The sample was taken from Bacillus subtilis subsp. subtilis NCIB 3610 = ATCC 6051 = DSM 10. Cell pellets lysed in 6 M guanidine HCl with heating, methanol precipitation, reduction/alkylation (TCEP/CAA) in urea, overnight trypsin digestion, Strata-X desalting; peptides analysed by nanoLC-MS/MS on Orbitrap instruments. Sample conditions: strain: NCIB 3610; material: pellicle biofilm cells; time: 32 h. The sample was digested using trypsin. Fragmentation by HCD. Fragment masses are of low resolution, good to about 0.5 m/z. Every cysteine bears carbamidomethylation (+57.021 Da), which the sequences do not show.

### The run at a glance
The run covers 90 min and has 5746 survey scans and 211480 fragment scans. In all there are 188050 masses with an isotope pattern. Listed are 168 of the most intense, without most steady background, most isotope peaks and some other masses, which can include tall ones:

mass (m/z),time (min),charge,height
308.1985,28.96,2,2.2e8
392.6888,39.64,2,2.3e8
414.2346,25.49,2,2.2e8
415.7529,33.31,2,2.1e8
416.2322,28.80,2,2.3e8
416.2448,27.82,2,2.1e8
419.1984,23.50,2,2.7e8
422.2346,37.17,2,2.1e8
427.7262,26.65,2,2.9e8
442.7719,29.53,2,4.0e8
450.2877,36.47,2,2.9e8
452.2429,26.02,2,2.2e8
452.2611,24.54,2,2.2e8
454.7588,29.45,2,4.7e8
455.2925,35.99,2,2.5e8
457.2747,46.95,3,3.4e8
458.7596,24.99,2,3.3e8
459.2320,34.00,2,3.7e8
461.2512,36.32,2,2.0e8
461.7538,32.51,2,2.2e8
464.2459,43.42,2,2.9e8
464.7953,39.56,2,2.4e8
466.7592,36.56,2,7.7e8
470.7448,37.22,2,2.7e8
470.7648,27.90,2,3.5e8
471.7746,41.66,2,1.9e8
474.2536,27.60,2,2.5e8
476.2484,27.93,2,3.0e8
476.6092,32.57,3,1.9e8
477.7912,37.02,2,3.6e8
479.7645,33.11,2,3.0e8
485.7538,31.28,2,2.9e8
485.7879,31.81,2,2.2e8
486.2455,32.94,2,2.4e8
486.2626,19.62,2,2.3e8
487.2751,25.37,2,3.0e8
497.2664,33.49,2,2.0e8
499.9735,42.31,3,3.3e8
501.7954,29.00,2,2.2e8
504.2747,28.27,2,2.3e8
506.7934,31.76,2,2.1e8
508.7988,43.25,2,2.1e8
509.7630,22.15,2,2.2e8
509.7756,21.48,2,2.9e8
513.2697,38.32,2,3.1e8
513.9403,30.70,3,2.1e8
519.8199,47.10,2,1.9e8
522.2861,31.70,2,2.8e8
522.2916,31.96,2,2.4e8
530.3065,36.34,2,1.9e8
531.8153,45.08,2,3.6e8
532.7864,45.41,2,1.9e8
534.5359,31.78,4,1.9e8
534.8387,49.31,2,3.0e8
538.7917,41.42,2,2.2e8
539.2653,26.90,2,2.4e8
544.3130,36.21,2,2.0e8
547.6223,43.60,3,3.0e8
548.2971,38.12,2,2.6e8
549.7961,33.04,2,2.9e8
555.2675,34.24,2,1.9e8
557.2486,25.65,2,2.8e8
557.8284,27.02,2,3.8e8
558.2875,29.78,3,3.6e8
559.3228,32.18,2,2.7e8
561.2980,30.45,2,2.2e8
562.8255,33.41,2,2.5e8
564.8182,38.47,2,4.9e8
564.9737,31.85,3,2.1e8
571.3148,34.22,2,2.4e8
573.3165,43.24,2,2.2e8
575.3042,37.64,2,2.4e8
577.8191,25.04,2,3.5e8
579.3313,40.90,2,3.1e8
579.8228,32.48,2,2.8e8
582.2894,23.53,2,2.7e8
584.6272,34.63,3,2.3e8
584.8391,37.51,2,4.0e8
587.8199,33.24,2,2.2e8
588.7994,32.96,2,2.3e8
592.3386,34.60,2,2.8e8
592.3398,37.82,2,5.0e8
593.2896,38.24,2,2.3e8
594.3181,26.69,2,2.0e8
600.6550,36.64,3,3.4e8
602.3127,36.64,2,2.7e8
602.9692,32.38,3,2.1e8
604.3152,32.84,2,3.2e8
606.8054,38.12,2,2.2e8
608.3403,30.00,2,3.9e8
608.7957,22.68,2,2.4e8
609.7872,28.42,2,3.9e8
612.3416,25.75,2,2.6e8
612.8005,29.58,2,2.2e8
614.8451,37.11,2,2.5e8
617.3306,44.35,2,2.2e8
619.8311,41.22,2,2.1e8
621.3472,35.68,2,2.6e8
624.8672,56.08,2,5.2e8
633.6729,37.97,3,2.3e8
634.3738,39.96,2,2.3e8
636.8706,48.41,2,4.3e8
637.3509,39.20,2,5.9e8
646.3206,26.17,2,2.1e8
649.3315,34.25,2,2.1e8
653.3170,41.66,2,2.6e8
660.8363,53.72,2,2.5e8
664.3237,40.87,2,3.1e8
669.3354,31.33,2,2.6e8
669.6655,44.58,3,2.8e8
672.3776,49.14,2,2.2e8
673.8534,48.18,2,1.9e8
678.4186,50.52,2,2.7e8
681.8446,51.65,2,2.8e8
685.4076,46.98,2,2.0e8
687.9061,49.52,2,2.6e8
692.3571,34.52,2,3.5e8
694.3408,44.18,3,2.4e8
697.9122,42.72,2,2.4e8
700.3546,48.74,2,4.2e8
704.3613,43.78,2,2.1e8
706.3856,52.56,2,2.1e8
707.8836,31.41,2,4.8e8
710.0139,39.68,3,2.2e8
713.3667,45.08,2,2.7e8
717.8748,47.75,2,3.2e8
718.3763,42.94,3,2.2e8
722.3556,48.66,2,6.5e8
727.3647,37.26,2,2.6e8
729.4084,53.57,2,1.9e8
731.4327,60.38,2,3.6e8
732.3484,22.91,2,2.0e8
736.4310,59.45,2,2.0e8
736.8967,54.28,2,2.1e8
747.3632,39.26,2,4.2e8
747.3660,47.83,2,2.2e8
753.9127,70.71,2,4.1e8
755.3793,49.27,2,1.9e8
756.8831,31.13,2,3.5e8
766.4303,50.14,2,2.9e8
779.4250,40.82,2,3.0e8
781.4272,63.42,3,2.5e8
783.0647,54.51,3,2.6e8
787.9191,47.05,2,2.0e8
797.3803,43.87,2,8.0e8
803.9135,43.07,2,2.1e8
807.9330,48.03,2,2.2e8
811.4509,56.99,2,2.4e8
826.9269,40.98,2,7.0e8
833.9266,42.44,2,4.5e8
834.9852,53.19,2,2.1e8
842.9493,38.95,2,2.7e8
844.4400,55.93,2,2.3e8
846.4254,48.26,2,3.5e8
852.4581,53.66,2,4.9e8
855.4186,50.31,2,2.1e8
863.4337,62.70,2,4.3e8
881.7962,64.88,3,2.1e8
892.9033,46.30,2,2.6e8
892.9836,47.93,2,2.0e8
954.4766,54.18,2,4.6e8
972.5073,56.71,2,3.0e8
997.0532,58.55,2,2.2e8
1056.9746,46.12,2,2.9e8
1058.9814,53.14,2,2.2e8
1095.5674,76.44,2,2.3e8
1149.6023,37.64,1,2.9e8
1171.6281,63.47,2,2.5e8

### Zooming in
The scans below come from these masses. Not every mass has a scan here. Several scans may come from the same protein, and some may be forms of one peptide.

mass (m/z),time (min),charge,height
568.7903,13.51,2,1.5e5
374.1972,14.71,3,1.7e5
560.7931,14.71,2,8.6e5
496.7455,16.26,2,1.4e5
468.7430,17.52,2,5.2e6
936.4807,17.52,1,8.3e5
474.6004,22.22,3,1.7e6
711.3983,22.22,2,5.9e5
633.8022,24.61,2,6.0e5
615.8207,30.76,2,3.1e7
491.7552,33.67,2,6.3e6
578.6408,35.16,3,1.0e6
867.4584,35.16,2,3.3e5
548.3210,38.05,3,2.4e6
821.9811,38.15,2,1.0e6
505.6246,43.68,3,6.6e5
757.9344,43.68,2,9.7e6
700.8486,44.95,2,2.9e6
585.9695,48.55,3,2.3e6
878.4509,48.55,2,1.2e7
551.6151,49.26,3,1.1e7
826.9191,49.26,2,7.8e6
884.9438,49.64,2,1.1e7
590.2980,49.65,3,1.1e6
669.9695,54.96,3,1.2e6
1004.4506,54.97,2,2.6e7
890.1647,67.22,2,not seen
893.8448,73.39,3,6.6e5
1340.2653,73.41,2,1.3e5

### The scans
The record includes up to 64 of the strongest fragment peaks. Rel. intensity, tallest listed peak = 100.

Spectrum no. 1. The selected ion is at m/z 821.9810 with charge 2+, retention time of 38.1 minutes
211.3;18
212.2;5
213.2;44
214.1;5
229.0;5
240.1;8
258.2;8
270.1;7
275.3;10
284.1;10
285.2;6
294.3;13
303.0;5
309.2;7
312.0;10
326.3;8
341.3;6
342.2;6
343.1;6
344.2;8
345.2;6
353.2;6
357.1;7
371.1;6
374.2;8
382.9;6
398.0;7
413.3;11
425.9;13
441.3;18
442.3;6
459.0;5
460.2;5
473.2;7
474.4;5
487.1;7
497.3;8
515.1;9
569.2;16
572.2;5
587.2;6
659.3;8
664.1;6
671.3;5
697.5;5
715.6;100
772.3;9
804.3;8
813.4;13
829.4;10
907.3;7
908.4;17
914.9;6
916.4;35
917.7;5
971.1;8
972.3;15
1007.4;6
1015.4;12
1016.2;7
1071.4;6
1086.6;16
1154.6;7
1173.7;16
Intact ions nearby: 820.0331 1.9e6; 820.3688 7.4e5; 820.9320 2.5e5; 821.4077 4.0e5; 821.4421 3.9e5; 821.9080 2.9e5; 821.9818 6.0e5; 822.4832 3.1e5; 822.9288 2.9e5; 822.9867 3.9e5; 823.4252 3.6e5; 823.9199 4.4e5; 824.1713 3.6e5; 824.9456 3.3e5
Leading candidate: VILGSSAVSNPPFVKK
Estimated confidence: 99%
Source protein: 1-(5-phosphoribosyl)-5-[(5-phosphoribosylamino)methylideneamino] imidazole-4-carboxamide isomerase (hisA, O35006)
Identified fragments: [(715.6, "y6"), (213.2, "b2"), (916.4, "y8"), (1173.7, "y11"), (1086.6, "y10"), (1015.4, "y9"), (275.3, "y2"), (829.4, "y7"), (659.3, "y13²⁺"), (258.2, "y2-NH3"), (374.2, "y3"), (326.3, "b3"), (1016.2, "y9+i"), (1007.4, "b11-H2O"), (697.5, "y6-H2O")]

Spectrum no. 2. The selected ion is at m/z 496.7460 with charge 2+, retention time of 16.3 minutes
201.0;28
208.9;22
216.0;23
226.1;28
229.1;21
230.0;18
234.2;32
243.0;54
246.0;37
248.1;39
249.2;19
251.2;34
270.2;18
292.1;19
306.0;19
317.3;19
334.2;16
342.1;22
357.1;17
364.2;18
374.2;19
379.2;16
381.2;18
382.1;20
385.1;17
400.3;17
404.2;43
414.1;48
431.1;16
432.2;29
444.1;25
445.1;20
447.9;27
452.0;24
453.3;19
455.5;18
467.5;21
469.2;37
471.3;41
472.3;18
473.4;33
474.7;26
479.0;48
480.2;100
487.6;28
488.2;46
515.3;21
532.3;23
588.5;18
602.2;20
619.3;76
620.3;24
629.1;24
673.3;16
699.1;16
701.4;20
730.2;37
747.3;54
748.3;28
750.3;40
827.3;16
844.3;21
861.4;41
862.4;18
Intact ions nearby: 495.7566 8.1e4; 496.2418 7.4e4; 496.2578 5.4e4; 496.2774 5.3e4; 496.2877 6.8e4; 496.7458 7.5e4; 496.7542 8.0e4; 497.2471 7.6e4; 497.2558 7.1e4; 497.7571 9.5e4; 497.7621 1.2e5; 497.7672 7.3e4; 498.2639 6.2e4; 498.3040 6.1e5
Leading candidate: MNQSQSGLK
Estimated confidence: 99%
Source protein: Gamma-aminobutyric acid permease (gabP, P46349)
Identified fragments: [(619.3, "y6"), (747.3, "y7"), (404.2, "y4"), (861.4, "y8"), (246.0, "b2"), (487.6, "precursor-H2O²⁺"), (748.3, "y7+i"), (444.1, "b4-NH3"), (620.3, "y6+i"), (532.3, "y5"), (229.1, "b2-NH3"), (515.3, "y5-NH3"), (602.2, "y6-NH3"), (317.3, "y3"), (374.2, "b3 or y7²⁺"), (862.4, "y8+i"), (357.1, "b3-NH3")]

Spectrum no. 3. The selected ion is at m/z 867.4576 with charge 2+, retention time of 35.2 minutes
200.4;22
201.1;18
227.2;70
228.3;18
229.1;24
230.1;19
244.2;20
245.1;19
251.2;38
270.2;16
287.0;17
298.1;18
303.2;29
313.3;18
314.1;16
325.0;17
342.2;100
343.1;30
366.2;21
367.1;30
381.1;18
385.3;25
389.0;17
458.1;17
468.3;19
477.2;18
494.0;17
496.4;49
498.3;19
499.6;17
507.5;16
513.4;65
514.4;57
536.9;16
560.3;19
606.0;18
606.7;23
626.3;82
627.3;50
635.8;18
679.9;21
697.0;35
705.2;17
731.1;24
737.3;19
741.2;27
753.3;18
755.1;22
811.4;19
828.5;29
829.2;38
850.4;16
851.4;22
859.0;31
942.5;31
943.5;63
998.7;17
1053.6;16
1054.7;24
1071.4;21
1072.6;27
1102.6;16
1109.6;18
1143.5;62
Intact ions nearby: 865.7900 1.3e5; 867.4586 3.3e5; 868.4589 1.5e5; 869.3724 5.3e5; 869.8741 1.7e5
Leading candidate: LIDYSAENSDLPLRK
Estimated confidence: 99%
Source protein: Uncharacterized HTH-type transcriptional regulator YisR (yisR, P40331)
Identified fragments: [(342.2, "b3"), (626.3, "y5"), (227.2, "b2"), (513.4, "y4"), (697.0, "y12²⁺"), (942.5, "y8"), (303.2, "y2"), (828.5, "y7"), (477.2, "a4")]

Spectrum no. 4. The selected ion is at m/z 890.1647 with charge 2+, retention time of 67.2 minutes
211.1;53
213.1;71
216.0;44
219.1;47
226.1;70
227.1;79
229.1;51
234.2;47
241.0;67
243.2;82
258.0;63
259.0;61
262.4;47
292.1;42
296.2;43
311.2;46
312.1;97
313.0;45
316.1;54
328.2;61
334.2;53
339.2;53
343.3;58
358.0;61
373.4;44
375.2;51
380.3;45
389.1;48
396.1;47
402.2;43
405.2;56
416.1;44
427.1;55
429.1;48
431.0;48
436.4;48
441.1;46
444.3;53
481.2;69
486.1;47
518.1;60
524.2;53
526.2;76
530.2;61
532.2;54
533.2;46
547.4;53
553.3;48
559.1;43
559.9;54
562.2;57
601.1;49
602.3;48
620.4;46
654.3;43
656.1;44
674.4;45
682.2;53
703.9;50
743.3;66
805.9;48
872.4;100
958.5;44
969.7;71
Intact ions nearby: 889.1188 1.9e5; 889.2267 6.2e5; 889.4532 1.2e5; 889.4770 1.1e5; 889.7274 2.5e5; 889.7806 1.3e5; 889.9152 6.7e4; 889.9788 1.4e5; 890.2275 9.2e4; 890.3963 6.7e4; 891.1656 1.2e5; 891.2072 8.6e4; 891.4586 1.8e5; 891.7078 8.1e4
Leading candidate: unidentified

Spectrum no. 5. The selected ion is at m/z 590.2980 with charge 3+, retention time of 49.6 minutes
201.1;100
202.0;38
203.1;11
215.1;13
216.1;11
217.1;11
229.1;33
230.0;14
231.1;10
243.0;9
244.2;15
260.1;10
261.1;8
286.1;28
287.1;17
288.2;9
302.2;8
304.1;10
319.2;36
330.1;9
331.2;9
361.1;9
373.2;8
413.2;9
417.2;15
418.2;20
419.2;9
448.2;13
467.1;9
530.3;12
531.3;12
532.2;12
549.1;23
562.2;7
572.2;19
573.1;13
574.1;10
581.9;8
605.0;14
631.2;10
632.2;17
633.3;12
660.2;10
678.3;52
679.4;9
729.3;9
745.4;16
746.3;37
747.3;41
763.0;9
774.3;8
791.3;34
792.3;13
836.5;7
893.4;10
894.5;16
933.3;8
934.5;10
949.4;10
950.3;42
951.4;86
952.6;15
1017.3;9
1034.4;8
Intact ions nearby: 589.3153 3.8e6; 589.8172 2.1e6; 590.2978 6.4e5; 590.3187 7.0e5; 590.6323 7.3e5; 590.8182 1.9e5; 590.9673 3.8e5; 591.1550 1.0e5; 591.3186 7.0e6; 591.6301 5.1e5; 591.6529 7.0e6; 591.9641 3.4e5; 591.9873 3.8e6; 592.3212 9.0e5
Leading candidate: NGFVSTEGWLETSTLK
Estimated confidence: 99%
Source protein: 1-(5-phosphoribosyl)-5-[(5-phosphoribosylamino)methylideneamino] imidazole-4-carboxamide isomerase (hisA, O35006)
Identified fragments: [(678.3, "y6"), (746.3, "b14-H2O²⁺"), (319.2, "b3"), (791.3, "y7"), (549.1, "y5"), (418.2, "b4"), (448.2, "y4"), (532.2, "y5-NH3"), (260.1, "y2"), (243.0, "y2-NH3"), (679.4, "y6+i"), (361.1, "y3"), (1034.4, "y9"), (302.2, "b3-NH3")]

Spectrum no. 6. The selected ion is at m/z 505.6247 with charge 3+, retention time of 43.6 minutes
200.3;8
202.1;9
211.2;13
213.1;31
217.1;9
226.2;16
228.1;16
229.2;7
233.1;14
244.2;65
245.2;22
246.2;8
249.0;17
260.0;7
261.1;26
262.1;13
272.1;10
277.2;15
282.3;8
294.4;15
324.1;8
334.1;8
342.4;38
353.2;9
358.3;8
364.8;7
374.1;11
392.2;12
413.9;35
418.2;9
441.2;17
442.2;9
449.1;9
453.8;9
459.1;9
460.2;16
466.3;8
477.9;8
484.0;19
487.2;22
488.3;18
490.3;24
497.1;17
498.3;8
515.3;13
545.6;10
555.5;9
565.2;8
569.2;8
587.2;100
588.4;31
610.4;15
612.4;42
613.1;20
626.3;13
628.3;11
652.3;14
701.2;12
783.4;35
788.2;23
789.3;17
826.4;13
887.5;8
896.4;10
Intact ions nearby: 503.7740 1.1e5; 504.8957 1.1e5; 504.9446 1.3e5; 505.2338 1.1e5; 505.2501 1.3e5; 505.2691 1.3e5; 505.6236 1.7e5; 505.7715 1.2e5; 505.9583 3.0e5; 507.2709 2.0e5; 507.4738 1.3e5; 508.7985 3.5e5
Relative to scan 1, the neutral mass is about 128.10 Da lighter. Recurring here: that scan's b2. Moved by the same mass: scan 1's y6 to 587.2 (y5 here), y7 to 701.2 (y6 here), y8 to 788.2 (y7 here), y9 to 887.5 (y8 here).
Leading candidate: VILGSSAVSNPPFVK
Estimated confidence: 99%
Source protein: 1-(5-phosphoribosyl)-5-[(5-phosphoribosylamino)methylideneamino] imidazole-4-carboxamide isomerase (hisA, O35006)
Identified fragments: [(587.2, "y5"), (213.1, "b2"), (490.3, "y4"), (788.2, "y7"), (228.1, "y2-H2O"), (701.2, "y6"), (628.3, "b7"), (887.5, "y8"), (569.2, "y5-H2O")]

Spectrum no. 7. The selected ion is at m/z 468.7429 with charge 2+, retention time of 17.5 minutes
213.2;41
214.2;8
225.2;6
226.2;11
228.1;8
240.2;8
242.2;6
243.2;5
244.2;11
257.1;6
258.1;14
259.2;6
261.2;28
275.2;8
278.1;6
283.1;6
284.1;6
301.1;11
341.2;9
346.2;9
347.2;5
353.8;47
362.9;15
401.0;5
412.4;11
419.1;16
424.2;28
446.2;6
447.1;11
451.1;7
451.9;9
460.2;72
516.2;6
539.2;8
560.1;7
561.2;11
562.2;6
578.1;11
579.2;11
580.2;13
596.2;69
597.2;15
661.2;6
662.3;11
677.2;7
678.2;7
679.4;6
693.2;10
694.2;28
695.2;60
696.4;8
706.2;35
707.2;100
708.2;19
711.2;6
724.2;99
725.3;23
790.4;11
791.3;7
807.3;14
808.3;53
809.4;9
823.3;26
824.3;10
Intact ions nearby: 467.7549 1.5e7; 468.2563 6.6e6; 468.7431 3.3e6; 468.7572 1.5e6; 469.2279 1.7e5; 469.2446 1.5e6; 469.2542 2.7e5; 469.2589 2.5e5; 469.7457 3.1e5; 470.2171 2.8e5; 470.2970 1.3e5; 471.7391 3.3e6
Leading candidate: LVQGDYNK
Estimated confidence: 99%
Source protein: 1-(5-phosphoribosyl)-5-[(5-phosphoribosylamino)methylideneamino] imidazole-4-carboxamide isomerase (hisA, O35006)
Identified fragments: [(724.2, "y6"), (596.2, "y5"), (213.2, "b2"), (261.2, "y2"), (424.2, "y3"), (823.3, "y7"), (725.3, "y6+i"), (362.9, "y6²⁺"), (597.2, "y5+i"), (579.2, "y5-NH3"), (412.4, "y7²⁺"), (790.4, "b7"), (824.3, "y7+i"), (341.2, "b3"), (539.2, "y4"), (791.3, "b7+i")]

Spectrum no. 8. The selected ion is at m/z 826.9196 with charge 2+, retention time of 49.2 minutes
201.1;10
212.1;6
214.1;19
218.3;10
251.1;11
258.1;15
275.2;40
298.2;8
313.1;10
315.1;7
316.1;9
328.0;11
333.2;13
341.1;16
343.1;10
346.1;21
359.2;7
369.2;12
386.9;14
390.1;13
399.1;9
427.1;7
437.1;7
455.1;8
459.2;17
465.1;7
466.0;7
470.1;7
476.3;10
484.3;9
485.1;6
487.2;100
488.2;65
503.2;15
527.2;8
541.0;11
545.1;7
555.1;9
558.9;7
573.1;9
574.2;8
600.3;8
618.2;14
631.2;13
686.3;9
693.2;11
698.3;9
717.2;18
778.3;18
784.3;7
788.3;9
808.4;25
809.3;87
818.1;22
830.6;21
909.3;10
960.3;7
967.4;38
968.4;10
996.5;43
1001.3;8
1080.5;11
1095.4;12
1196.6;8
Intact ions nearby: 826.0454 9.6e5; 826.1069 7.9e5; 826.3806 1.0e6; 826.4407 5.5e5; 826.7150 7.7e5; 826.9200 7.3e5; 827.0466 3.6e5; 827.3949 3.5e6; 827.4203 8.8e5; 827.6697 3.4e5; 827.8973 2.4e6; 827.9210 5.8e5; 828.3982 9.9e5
Leading candidate: EGAEWIHLVDLDGAK
Estimated confidence: 99%
Source protein: 1-(5-phosphoribosyl)-5-[(5-phosphoribosylamino)methylideneamino] imidazole-4-carboxamide isomerase (hisA, O35006)
Identified fragments: [(275.2, "y3"), (967.4, "y9"), (818.1, "precursor-H2O²⁺"), (830.6, "y8"), (717.2, "y7"), (258.1, "b3 or y3-NH3"), (503.2, "y5"), (618.2, "y6"), (386.9, "b4"), (390.1, "y4"), (369.2, "b4-H2O"), (541.0, "y10²⁺"), (1080.5, "y10"), (968.4, "y9+i"), (201.1, "y2-NH3"), (218.3, "y2"), (686.3, "b6"), (573.1, "b5"), (484.3, "y9²⁺"), (555.1, "b5-H2O"), (698.3, "y12²⁺"), (600.3, "y6-H2O"), (545.1, "a5")]

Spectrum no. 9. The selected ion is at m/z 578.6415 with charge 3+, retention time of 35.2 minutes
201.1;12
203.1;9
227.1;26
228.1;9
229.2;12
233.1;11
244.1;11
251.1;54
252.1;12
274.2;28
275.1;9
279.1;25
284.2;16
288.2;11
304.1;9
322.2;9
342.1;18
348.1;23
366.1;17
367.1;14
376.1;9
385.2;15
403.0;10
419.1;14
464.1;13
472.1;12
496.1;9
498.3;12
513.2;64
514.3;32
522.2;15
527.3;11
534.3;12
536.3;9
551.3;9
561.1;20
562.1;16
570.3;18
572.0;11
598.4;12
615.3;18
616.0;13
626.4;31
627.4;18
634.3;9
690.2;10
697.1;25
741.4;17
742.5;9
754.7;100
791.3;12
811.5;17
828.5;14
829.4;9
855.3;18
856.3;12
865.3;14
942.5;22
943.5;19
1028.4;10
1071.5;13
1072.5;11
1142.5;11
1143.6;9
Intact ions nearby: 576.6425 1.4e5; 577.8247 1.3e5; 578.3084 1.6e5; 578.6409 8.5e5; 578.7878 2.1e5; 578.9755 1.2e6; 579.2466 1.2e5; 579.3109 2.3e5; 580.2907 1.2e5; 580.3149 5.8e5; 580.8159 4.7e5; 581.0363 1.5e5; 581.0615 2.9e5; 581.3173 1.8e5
Same neutral mass as scan 3, in a different charge state and at about the same time. The peaks in common include scan 3's b2, b3, y4, y5, y7, y8 and y12²⁺.
Leading candidate: LIDYSAENSDLPLRK
Estimated confidence: 99%
Source protein: Uncharacterized HTH-type transcriptional regulator YisR (yisR, P40331)
Identified fragments: [(754.7, "y13²⁺"), (513.2, "y4"), (626.4, "y5"), (227.1, "b2"), (697.1, "y12²⁺"), (942.5, "y8"), (342.1, "b3"), (615.3, "y11²⁺"), (741.4, "y6"), (828.5, "y7"), (1071.5, "y9"), (1072.5, "y9+i"), (1142.5, "y10"), (572.0, "y10²⁺"), (1143.6, "y10+i"), (536.3, "y9²⁺"), (742.5, "y6+i"), (829.4, "y7+i")]

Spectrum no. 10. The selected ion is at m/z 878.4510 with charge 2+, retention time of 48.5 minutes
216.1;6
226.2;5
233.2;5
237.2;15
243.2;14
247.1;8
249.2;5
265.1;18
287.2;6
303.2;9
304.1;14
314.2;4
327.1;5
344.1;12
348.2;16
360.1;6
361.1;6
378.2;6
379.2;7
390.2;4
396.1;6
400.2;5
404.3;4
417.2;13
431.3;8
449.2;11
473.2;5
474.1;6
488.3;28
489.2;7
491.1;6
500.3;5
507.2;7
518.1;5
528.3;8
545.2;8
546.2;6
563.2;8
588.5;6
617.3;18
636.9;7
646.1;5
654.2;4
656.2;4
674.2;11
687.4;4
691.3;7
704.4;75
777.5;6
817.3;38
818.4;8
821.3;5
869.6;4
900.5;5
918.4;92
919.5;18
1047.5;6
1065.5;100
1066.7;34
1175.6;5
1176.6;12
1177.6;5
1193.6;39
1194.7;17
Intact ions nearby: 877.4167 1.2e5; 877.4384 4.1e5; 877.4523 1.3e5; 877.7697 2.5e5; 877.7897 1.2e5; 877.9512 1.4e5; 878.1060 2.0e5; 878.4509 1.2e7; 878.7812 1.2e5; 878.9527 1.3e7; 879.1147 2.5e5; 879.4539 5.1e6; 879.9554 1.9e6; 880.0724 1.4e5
Leading candidate: ALYTNQFTLSEALER
Estimated confidence: 99%
Source protein: 1-(5-phosphoribosyl)-5-[(5-phosphoribosylamino)methylideneamino] imidazole-4-carboxamide isomerase (hisA, O35006)
Identified fragments: [(1065.5, "y9"), (918.4, "y8"), (704.4, "y6"), (1193.6, "y10"), (817.3, "y7"), (1066.7, "y9+i"), (488.3, "y4"), (617.3, "y5"), (919.5, "y8+i"), (1194.7, "y10+i"), (348.2, "b3"), (304.1, "y2"), (417.2, "y3"), (1176.6, "y10-NH3"), (674.2, "b6-NH3"), (449.2, "b4"), (818.4, "y7+i"), (545.2, "b5-H2O"), (563.2, "b5"), (431.3, "b4-H2O"), (691.3, "b6"), (489.2, "y4+i"), (287.2, "y2-NH3"), (1047.5, "y9-H2O"), (1177.6, "y10-NH3+i"), (900.5, "y8-H2O"), (821.3, "b7-NH3"), (1175.6, "y10-H2O"), (687.4, "y6-NH3")]

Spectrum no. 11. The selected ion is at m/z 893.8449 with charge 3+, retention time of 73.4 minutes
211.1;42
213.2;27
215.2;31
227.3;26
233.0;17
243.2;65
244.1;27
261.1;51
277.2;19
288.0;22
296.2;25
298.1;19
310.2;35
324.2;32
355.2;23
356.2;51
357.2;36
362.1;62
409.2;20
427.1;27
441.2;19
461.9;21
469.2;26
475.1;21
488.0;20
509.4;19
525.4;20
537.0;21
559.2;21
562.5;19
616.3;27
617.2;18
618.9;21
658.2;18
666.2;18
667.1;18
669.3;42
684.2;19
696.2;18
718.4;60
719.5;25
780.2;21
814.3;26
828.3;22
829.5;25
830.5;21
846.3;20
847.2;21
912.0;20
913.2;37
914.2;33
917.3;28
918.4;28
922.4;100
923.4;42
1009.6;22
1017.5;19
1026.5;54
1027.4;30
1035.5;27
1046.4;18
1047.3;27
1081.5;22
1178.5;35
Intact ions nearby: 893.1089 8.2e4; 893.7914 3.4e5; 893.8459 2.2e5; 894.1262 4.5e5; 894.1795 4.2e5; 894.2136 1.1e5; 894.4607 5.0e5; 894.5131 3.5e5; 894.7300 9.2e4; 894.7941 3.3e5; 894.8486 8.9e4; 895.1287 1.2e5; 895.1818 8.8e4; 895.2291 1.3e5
Leading candidate: LVIGTSENVIPLIVPVLPEATYWR
Estimated confidence: 90%
Source protein: ADP-dependent (S)-NAD(P)H-hydrate dehydratase (nnrD, P94368)
Identified fragments: [(922.4, "y7"), (1026.5, "b10"), (923.4, "y7+i"), (1027.4, "b10+i"), (1035.5, "y8"), (213.2, "b2"), (616.3, "y10²⁺"), (814.3, "b8"), (355.2, "a4"), (461.9, "y7²⁺"), (618.9, "b12²⁺"), (696.2, "y5")]

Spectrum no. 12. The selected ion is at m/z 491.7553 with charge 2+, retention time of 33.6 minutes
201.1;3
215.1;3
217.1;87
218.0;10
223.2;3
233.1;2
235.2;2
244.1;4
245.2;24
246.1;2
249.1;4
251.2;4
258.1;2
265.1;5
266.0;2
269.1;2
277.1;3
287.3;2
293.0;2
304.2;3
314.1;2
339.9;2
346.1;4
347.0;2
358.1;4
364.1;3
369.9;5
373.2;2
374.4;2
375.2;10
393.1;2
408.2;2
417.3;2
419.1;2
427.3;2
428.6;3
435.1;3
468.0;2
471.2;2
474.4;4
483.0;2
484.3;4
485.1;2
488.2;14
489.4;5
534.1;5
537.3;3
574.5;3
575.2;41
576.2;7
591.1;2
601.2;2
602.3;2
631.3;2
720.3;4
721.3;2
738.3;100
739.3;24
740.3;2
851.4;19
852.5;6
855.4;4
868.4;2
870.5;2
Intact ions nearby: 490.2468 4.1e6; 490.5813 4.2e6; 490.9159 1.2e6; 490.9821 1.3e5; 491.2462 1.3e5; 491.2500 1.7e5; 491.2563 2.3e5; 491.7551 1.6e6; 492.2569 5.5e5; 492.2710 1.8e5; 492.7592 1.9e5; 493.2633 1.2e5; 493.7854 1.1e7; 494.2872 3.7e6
Leading candidate: MLYSLAER
Estimated confidence: 99%
Source protein: Gamma-aminobutyric acid permease (gabP, P46349)
Identified fragments: [(738.3, "y6"), (217.1, "a2"), (575.2, "y5"), (739.3, "y6+i"), (245.2, "b2"), (851.4, "y7"), (488.2, "y4"), (375.2, "y3"), (576.2, "y5+i"), (852.5, "y7+i"), (489.4, "y4+i"), (720.3, "y6-H2O"), (358.1, "y3-NH3"), (304.2, "y2"), (471.2, "y4-NH3"), (408.2, "b3")]

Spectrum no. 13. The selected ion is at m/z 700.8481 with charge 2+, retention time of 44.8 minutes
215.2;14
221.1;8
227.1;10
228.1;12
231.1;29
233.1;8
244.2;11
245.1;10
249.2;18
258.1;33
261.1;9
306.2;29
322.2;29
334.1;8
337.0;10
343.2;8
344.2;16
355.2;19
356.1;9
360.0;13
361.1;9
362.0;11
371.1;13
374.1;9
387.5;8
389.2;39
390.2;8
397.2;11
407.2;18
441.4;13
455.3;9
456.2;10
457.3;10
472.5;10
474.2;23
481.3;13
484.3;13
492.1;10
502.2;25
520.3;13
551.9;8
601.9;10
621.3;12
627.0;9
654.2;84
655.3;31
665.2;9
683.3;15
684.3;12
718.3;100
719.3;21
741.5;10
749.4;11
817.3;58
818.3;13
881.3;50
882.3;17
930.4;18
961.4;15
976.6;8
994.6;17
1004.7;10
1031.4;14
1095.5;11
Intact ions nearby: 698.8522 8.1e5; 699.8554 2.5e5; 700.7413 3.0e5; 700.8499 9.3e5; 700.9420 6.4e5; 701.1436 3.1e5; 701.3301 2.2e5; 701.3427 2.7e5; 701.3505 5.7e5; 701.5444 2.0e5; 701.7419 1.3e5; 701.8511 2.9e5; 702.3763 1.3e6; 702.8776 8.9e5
Leading candidate: SAFTLYPAIDM[Oxidation]R
Estimated confidence: 99%
Source protein: 1-(5-phosphoribosyl)-5-[(5-phosphoribosylamino)methylideneamino] imidazole-4-carboxamide isomerase (hisA, O35006)
Identified fragments: [(718.3, "y6"), (881.3, "y7"), (389.2, "b4-H2O"), (306.2, "b3"), (322.2, "y2"), (502.2, "b5-H2O"), (719.3, "y6+i"), (407.2, "b4"), (994.6, "y8"), (882.3, "y7+i"), (683.3, "b6"), (360.0, "y6²⁺"), (441.4, "y7²⁺"), (520.3, "b5"), (621.3, "y5"), (1095.5, "y9"), (390.2, "b4-H2O+i")]

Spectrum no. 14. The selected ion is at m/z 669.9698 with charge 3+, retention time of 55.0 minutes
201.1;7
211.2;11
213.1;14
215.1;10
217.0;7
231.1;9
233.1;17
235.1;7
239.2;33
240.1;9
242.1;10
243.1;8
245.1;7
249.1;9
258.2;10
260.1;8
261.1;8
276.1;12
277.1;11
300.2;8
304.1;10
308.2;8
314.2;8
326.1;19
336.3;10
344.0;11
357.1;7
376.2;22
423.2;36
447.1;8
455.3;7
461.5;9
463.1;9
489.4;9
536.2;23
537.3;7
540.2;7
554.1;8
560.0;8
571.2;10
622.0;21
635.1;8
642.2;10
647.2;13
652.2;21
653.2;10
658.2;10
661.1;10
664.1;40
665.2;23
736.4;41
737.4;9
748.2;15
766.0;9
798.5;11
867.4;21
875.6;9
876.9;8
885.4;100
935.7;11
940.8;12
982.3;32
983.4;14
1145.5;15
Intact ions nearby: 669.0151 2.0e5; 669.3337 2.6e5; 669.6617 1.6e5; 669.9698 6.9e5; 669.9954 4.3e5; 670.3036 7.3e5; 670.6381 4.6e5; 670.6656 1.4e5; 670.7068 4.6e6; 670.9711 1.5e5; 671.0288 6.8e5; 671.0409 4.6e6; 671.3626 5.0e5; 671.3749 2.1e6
Leading candidate: ETIYGDSPYDMAELFEK
Estimated confidence: 99%
Source protein: 1-(5-phosphoribosyl)-5-[(5-phosphoribosylamino)methylideneamino] imidazole-4-carboxamide isomerase (hisA, O35006)
Identified fragments: [(736.4, "y6"), (664.1, "precursor-H2O³⁺"), (423.2, "y3"), (982.3, "y8"), (536.2, "y4"), (867.4, "y7"), (622.0, "y10²⁺"), (326.1, "b3-H2O"), (748.2, "b7-H2O"), (1145.5, "y9"), (983.4, "y8+i"), (213.1, "b2-H2O"), (647.2, "y5-H2O"), (276.1, "y2"), (344.0, "b3"), (571.2, "b10²⁺"), (258.2, "y2-H2O"), (231.1, "b2"), (737.4, "y6+i"), (537.3, "y4+i")]

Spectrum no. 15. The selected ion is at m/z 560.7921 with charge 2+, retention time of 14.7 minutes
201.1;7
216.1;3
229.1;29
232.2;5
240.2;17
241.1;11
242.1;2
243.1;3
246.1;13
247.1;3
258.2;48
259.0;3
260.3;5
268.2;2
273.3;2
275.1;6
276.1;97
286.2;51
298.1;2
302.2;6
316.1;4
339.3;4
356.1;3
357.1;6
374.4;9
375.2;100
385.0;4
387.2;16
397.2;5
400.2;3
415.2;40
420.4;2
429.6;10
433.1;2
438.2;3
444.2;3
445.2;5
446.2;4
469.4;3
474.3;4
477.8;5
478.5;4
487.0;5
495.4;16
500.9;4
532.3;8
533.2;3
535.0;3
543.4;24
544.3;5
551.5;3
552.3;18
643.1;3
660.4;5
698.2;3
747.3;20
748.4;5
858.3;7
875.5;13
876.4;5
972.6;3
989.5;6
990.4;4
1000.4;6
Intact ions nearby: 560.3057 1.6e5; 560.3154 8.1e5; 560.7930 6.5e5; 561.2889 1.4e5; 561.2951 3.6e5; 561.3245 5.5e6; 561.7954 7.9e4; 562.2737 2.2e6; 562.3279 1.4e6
Compared with scan 2, this peptide measures about 128.09 Da heavier. The peaks in common include scan 2's b2. Shifted by that mass: that scan's y3 to 445.2 (y4 here), y4 to 532.3 (y5 here), y5 to 660.4 (y6 here), y6 to 747.3 (y7 here), y7 to 875.5 (y8 here).
Leading candidate: MNQSQSGLKK
Estimated confidence: 99%
Source protein: Gamma-aminobutyric acid permease (gabP, P46349)
Identified fragments: [(258.2, "y2-NH3 or y5-H2O²⁺"), (229.1, "b2-NH3"), (747.3, "y7"), (495.4, "y9²⁺"), (875.5, "y8"), (246.1, "b2"), (374.4, "y7²⁺"), (532.3, "y5"), (989.5, "y9"), (357.1, "b3-NH3"), (275.1, "y2"), (748.4, "y7+i"), (660.4, "y6"), (445.2, "y4"), (876.4, "y8+i"), (990.4, "y9+i"), (438.2, "y8²⁺"), (356.1, "b3-H2O"), (533.2, "y5+i"), (972.6, "y9-NH3"), (444.2, "b4-NH3"), (433.1, "a4")]

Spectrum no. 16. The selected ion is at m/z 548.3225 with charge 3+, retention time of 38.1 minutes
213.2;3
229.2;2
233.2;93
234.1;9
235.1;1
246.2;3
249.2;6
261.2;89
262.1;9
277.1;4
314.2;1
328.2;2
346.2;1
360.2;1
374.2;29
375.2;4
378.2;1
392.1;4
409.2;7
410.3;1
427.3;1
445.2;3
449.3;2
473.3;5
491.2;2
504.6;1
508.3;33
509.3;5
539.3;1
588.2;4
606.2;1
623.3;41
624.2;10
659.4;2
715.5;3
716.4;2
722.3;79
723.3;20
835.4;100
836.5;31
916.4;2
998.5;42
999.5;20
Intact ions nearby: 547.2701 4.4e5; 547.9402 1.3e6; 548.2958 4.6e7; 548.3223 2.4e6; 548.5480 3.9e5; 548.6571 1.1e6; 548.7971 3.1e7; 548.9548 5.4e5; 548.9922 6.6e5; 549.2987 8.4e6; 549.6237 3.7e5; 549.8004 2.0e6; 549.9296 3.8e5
Same neutral mass as scan 1, at another charge and at about the same time. The peaks in common include scan 1's b2, y3 and y6.
Leading candidate: VILGSSAVSNPPFVKK
Estimated confidence: 90%
Source protein: 1-(5-phosphoribosyl)-5-[(5-phosphoribosylamino)methylideneamino] imidazole-4-carboxamide isomerase (hisA, O35006)
Identified fragments: [(261.2, "y4²⁺"), (508.3, "y9²⁺"), (374.2, "y3"), (375.2, "y3+i"), (392.1, "y11³⁺"), (715.5, "y6"), (213.2, "b2")]

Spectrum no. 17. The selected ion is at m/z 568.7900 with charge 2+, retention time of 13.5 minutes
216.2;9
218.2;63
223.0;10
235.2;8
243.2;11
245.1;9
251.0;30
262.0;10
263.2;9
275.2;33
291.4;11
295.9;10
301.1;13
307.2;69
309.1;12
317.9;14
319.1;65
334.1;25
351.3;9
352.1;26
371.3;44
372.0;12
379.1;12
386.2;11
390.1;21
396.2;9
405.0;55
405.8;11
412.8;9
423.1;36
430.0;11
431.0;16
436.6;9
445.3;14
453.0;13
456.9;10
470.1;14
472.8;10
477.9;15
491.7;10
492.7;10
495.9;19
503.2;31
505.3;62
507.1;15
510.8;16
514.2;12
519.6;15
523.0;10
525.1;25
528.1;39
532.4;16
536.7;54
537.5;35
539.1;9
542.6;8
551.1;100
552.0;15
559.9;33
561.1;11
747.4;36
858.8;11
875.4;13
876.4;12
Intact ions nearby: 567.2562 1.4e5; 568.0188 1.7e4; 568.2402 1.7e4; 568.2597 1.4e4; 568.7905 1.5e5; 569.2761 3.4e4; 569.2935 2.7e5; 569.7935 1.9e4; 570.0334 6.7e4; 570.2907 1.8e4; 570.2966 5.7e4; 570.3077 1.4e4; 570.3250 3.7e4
Against scan 15, this peptide measures about 16.00 Da heavier. Recurring here: that scan's y2, y4, y5, y7 and y8. Moved by the same mass: that scan's b2 to 262.0.
Leading candidate: M[Oxidation]NQSQSGLKK
Estimated confidence: 98%
Source protein: Gamma-aminobutyric acid permease (gabP, P46349)
Identified fragments: [(747.4, "y7"), (275.2, "y2"), (559.9, "precursor-H2O²⁺"), (390.1, "b3"), (532.4, "y5"), (445.3, "y4"), (875.4, "y8"), (262.0, "b2"), (245.1, "b2-NH3")]

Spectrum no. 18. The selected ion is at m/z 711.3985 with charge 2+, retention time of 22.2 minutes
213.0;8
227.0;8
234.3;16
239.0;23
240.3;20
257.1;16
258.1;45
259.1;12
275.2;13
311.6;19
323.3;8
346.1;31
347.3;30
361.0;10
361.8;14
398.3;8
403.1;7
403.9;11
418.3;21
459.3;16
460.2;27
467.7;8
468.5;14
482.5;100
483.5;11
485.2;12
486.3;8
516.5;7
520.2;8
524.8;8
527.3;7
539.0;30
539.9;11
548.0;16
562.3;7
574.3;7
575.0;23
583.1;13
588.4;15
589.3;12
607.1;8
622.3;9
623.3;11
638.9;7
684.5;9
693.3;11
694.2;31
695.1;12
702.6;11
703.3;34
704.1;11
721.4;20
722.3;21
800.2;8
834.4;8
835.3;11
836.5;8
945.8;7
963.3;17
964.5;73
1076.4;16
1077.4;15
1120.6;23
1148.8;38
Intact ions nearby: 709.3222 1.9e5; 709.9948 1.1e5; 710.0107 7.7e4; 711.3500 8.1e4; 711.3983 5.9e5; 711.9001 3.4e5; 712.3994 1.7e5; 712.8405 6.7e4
Leading candidate: VNDRHVIEIAQK
Estimated confidence: 99%
Source protein: 1-(5-phosphoribosyl)-5-[(5-phosphoribosylamino)methylideneamino] imidazole-4-carboxamide isomerase (hisA, O35006)
Identified fragments: [(482.5, "b8²⁺"), (258.1, "y2-NH3"), (346.1, "y3"), (721.4, "b6"), (963.3, "b8"), (1076.4, "b9"), (257.1, "y2-H2O"), (459.3, "y4"), (588.4, "y5"), (275.2, "y2"), (485.2, "b4"), (702.6, "precursor-H2O²⁺"), (622.3, "b5"), (800.2, "y7"), (834.4, "b7"), (574.3, "b10²⁺")]

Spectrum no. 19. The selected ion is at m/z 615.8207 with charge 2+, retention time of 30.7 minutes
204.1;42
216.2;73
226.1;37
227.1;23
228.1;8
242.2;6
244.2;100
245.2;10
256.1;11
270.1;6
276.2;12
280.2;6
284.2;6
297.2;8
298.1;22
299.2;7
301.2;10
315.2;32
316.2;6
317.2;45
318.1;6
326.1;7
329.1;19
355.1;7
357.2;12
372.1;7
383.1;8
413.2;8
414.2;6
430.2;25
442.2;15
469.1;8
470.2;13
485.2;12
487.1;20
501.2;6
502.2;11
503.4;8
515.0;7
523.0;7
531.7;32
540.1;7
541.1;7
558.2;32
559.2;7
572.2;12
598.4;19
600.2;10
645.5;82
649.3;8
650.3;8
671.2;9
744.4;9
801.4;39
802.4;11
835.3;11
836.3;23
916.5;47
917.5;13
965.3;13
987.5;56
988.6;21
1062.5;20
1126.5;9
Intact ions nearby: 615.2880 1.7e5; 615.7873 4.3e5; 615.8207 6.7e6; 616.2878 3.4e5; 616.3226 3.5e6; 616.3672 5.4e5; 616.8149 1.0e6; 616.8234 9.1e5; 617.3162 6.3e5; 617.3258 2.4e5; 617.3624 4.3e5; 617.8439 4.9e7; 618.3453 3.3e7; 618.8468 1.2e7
Leading candidate: NEADGVSGAIIGK
Estimated confidence: 99%
Source protein: 1-(5-phosphoribosyl)-5-[(5-phosphoribosylamino)methylideneamino] imidazole-4-carboxamide isomerase (hisA, O35006)
Identified fragments: [(244.2, "b2"), (645.5, "y7"), (216.2, "a2"), (987.5, "y11"), (916.5, "y10"), (317.2, "y3"), (204.1, "y2"), (801.4, "y9"), (226.1, "b2-H2O"), (315.2, "b3"), (558.2, "y6"), (430.2, "y4 or b4"), (298.1, "b3-NH3"), (988.6, "y11+i"), (487.1, "b5"), (470.2, "b5-NH3"), (917.5, "y10+i"), (802.4, "y9+i"), (744.4, "y8"), (413.2, "b4-NH3"), (297.2, "b3-H2O"), (469.1, "b5-H2O"), (559.2, "y6+i"), (501.2, "y5")]

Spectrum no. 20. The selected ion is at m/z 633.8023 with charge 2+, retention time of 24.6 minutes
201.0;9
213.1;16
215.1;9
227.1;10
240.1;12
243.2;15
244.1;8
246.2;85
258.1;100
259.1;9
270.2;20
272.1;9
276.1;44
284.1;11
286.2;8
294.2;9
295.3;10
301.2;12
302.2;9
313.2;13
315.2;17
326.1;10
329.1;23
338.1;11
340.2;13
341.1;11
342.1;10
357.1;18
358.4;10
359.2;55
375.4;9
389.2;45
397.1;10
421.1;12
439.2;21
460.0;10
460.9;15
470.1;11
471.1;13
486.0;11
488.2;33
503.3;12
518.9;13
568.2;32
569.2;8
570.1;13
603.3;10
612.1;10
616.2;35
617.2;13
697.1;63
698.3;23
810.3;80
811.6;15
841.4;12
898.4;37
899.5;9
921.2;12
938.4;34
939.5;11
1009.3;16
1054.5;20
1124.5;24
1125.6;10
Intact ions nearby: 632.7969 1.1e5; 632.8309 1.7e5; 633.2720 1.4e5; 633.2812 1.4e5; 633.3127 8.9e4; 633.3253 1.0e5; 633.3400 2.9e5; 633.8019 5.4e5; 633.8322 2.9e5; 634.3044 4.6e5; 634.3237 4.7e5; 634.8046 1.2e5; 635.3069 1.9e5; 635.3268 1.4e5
Leading candidate: AADAQLEETYR
Estimated confidence: 99%
Source protein: ADP-dependent (S)-NAD(P)H-hydrate dehydratase (nnrD, P94368)
Identified fragments: [(258.1, "b3"), (810.3, "y6"), (697.1, "y5"), (938.4, "y7"), (568.2, "y4"), (1124.5, "y9"), (698.3, "y5+i"), (329.1, "b4"), (439.2, "y3"), (1009.3, "y8"), (570.1, "b6"), (240.1, "b3-H2O"), (939.5, "y7+i"), (338.1, "y2"), (1125.6, "y9+i"), (569.2, "y4+i")]

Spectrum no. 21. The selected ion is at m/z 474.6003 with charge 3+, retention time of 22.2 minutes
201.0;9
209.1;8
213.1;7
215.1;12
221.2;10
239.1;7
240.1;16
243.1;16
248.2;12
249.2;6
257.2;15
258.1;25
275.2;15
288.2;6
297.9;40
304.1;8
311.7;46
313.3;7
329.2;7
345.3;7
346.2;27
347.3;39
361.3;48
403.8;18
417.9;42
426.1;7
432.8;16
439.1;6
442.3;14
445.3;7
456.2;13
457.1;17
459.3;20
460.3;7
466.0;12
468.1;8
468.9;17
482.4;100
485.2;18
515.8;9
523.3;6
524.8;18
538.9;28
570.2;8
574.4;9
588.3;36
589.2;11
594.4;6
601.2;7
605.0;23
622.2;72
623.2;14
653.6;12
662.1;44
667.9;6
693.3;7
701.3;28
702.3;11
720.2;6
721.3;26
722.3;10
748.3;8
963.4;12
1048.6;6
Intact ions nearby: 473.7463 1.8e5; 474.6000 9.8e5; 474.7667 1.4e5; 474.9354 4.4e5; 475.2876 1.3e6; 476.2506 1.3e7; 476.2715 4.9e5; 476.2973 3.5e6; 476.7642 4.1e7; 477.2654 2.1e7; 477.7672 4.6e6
The same neutral mass as scan 18, in a different charge state and at about the same time. Shared peaks include that scan's b6, b8, b8²⁺, b10²⁺, y2, y3, y4 and y5.
Leading candidate: VNDRHVIEIAQK
Estimated confidence: 99%
Source protein: 1-(5-phosphoribosyl)-5-[(5-phosphoribosylamino)methylideneamino] imidazole-4-carboxamide isomerase (hisA, O35006)
Identified fragments: [(482.4, "b8²⁺"), (622.2, "b5"), (361.3, "b6²⁺"), (311.7, "b5²⁺"), (662.1, "y11²⁺"), (417.9, "b7²⁺"), (588.3, "y5"), (701.3, "y6"), (346.2, "y3"), (721.3, "b6"), (258.1, "y2-NH3"), (605.0, "y10²⁺"), (459.3, "y4"), (403.8, "y10³⁺"), (485.2, "b4"), (468.9, "precursor-H2O³⁺"), (243.1, "b4²⁺"), (275.2, "y2"), (257.2, "y2-H2O"), (442.3, "y4-NH3"), (623.2, "b5+i"), (963.4, "b8"), (589.2, "y5+i"), (702.3, "y6+i"), (722.3, "b6+i"), (574.4, "b10²⁺"), (468.1, "b4-NH3"), (460.3, "y4+i"), (313.3, "y8³⁺"), (594.4, "a5")]

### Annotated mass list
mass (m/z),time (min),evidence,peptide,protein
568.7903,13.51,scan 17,M[Oxidation]NQSQSGLKK,gabP
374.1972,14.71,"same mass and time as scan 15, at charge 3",MNQSQSGLKK,gabP
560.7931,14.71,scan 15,MNQSQSGLKK,gabP
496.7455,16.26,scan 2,MNQSQSGLK,gabP
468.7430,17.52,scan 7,LVQGDYNK,hisA
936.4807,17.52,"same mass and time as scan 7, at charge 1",LVQGDYNK,hisA
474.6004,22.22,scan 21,VNDRHVIEIAQK,hisA
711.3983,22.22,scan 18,VNDRHVIEIAQK,hisA
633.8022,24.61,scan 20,AADAQLEETYR,nnrD
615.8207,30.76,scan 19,NEADGVSGAIIGK,hisA
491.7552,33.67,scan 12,MLYSLAER,gabP
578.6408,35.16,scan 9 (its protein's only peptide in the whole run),LIDYSAENSDLPLRK,yisR (rests on one peptide)
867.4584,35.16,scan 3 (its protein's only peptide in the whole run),LIDYSAENSDLPLRK,yisR (rests on one peptide)
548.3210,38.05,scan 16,VILGSSAVSNPPFVKK,hisA
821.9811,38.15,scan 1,VILGSSAVSNPPFVKK,hisA
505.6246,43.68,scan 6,VILGSSAVSNPPFVK,hisA
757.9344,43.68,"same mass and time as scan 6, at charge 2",VILGSSAVSNPPFVK,hisA
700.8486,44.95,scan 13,SAFTLYPAIDM[Oxidation]R,hisA
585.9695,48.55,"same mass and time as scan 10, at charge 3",ALYTNQFTLSEALER,hisA
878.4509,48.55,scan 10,ALYTNQFTLSEALER,hisA
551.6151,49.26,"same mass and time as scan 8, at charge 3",EGAEWIHLVDLDGAK,hisA
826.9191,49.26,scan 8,EGAEWIHLVDLDGAK,hisA
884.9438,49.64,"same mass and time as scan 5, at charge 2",NGFVSTEGWLETSTLK,hisA
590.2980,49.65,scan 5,NGFVSTEGWLETSTLK,hisA
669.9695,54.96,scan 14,ETIYGDSPYDMAELFEK,hisA
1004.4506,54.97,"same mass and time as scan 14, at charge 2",ETIYGDSPYDMAELFEK,hisA
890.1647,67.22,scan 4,unlabelled,-
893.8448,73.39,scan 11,LVIGTSENVIPLIVPVLPEATYWR,nnrD
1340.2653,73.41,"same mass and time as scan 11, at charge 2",LVIGTSENVIPLIVPVLPEATYWR,nnrD

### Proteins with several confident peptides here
- Scans 1, 5, 6, 7, 8, 10, 13, 14, 16, 18, 19 and 21: 10 peptides of 1-(5-phosphoribosyl)-5-[(5-phosphoribosylamino)methylideneamino] imidazole-4-carboxamide isomerase (hisA, O35006). These scans cover residues 2-13, 20-59, 64-75, 103-118, 135-150 and 214-241 of its 245 residues.
- Scans 2, 12, 15 and 17: 3 peptides of Gamma-aminobutyric acid permease (gabP, P46349). These scans cover residues 1-10 and 308-315 of its 469 residues.
- Scans 11 and 20: 2 peptides of ADP-dependent (S)-NAD(P)H-hydrate dehydratase (nnrD, P94368). These scans cover residues 58-81 and 87-97 of its 276 residues.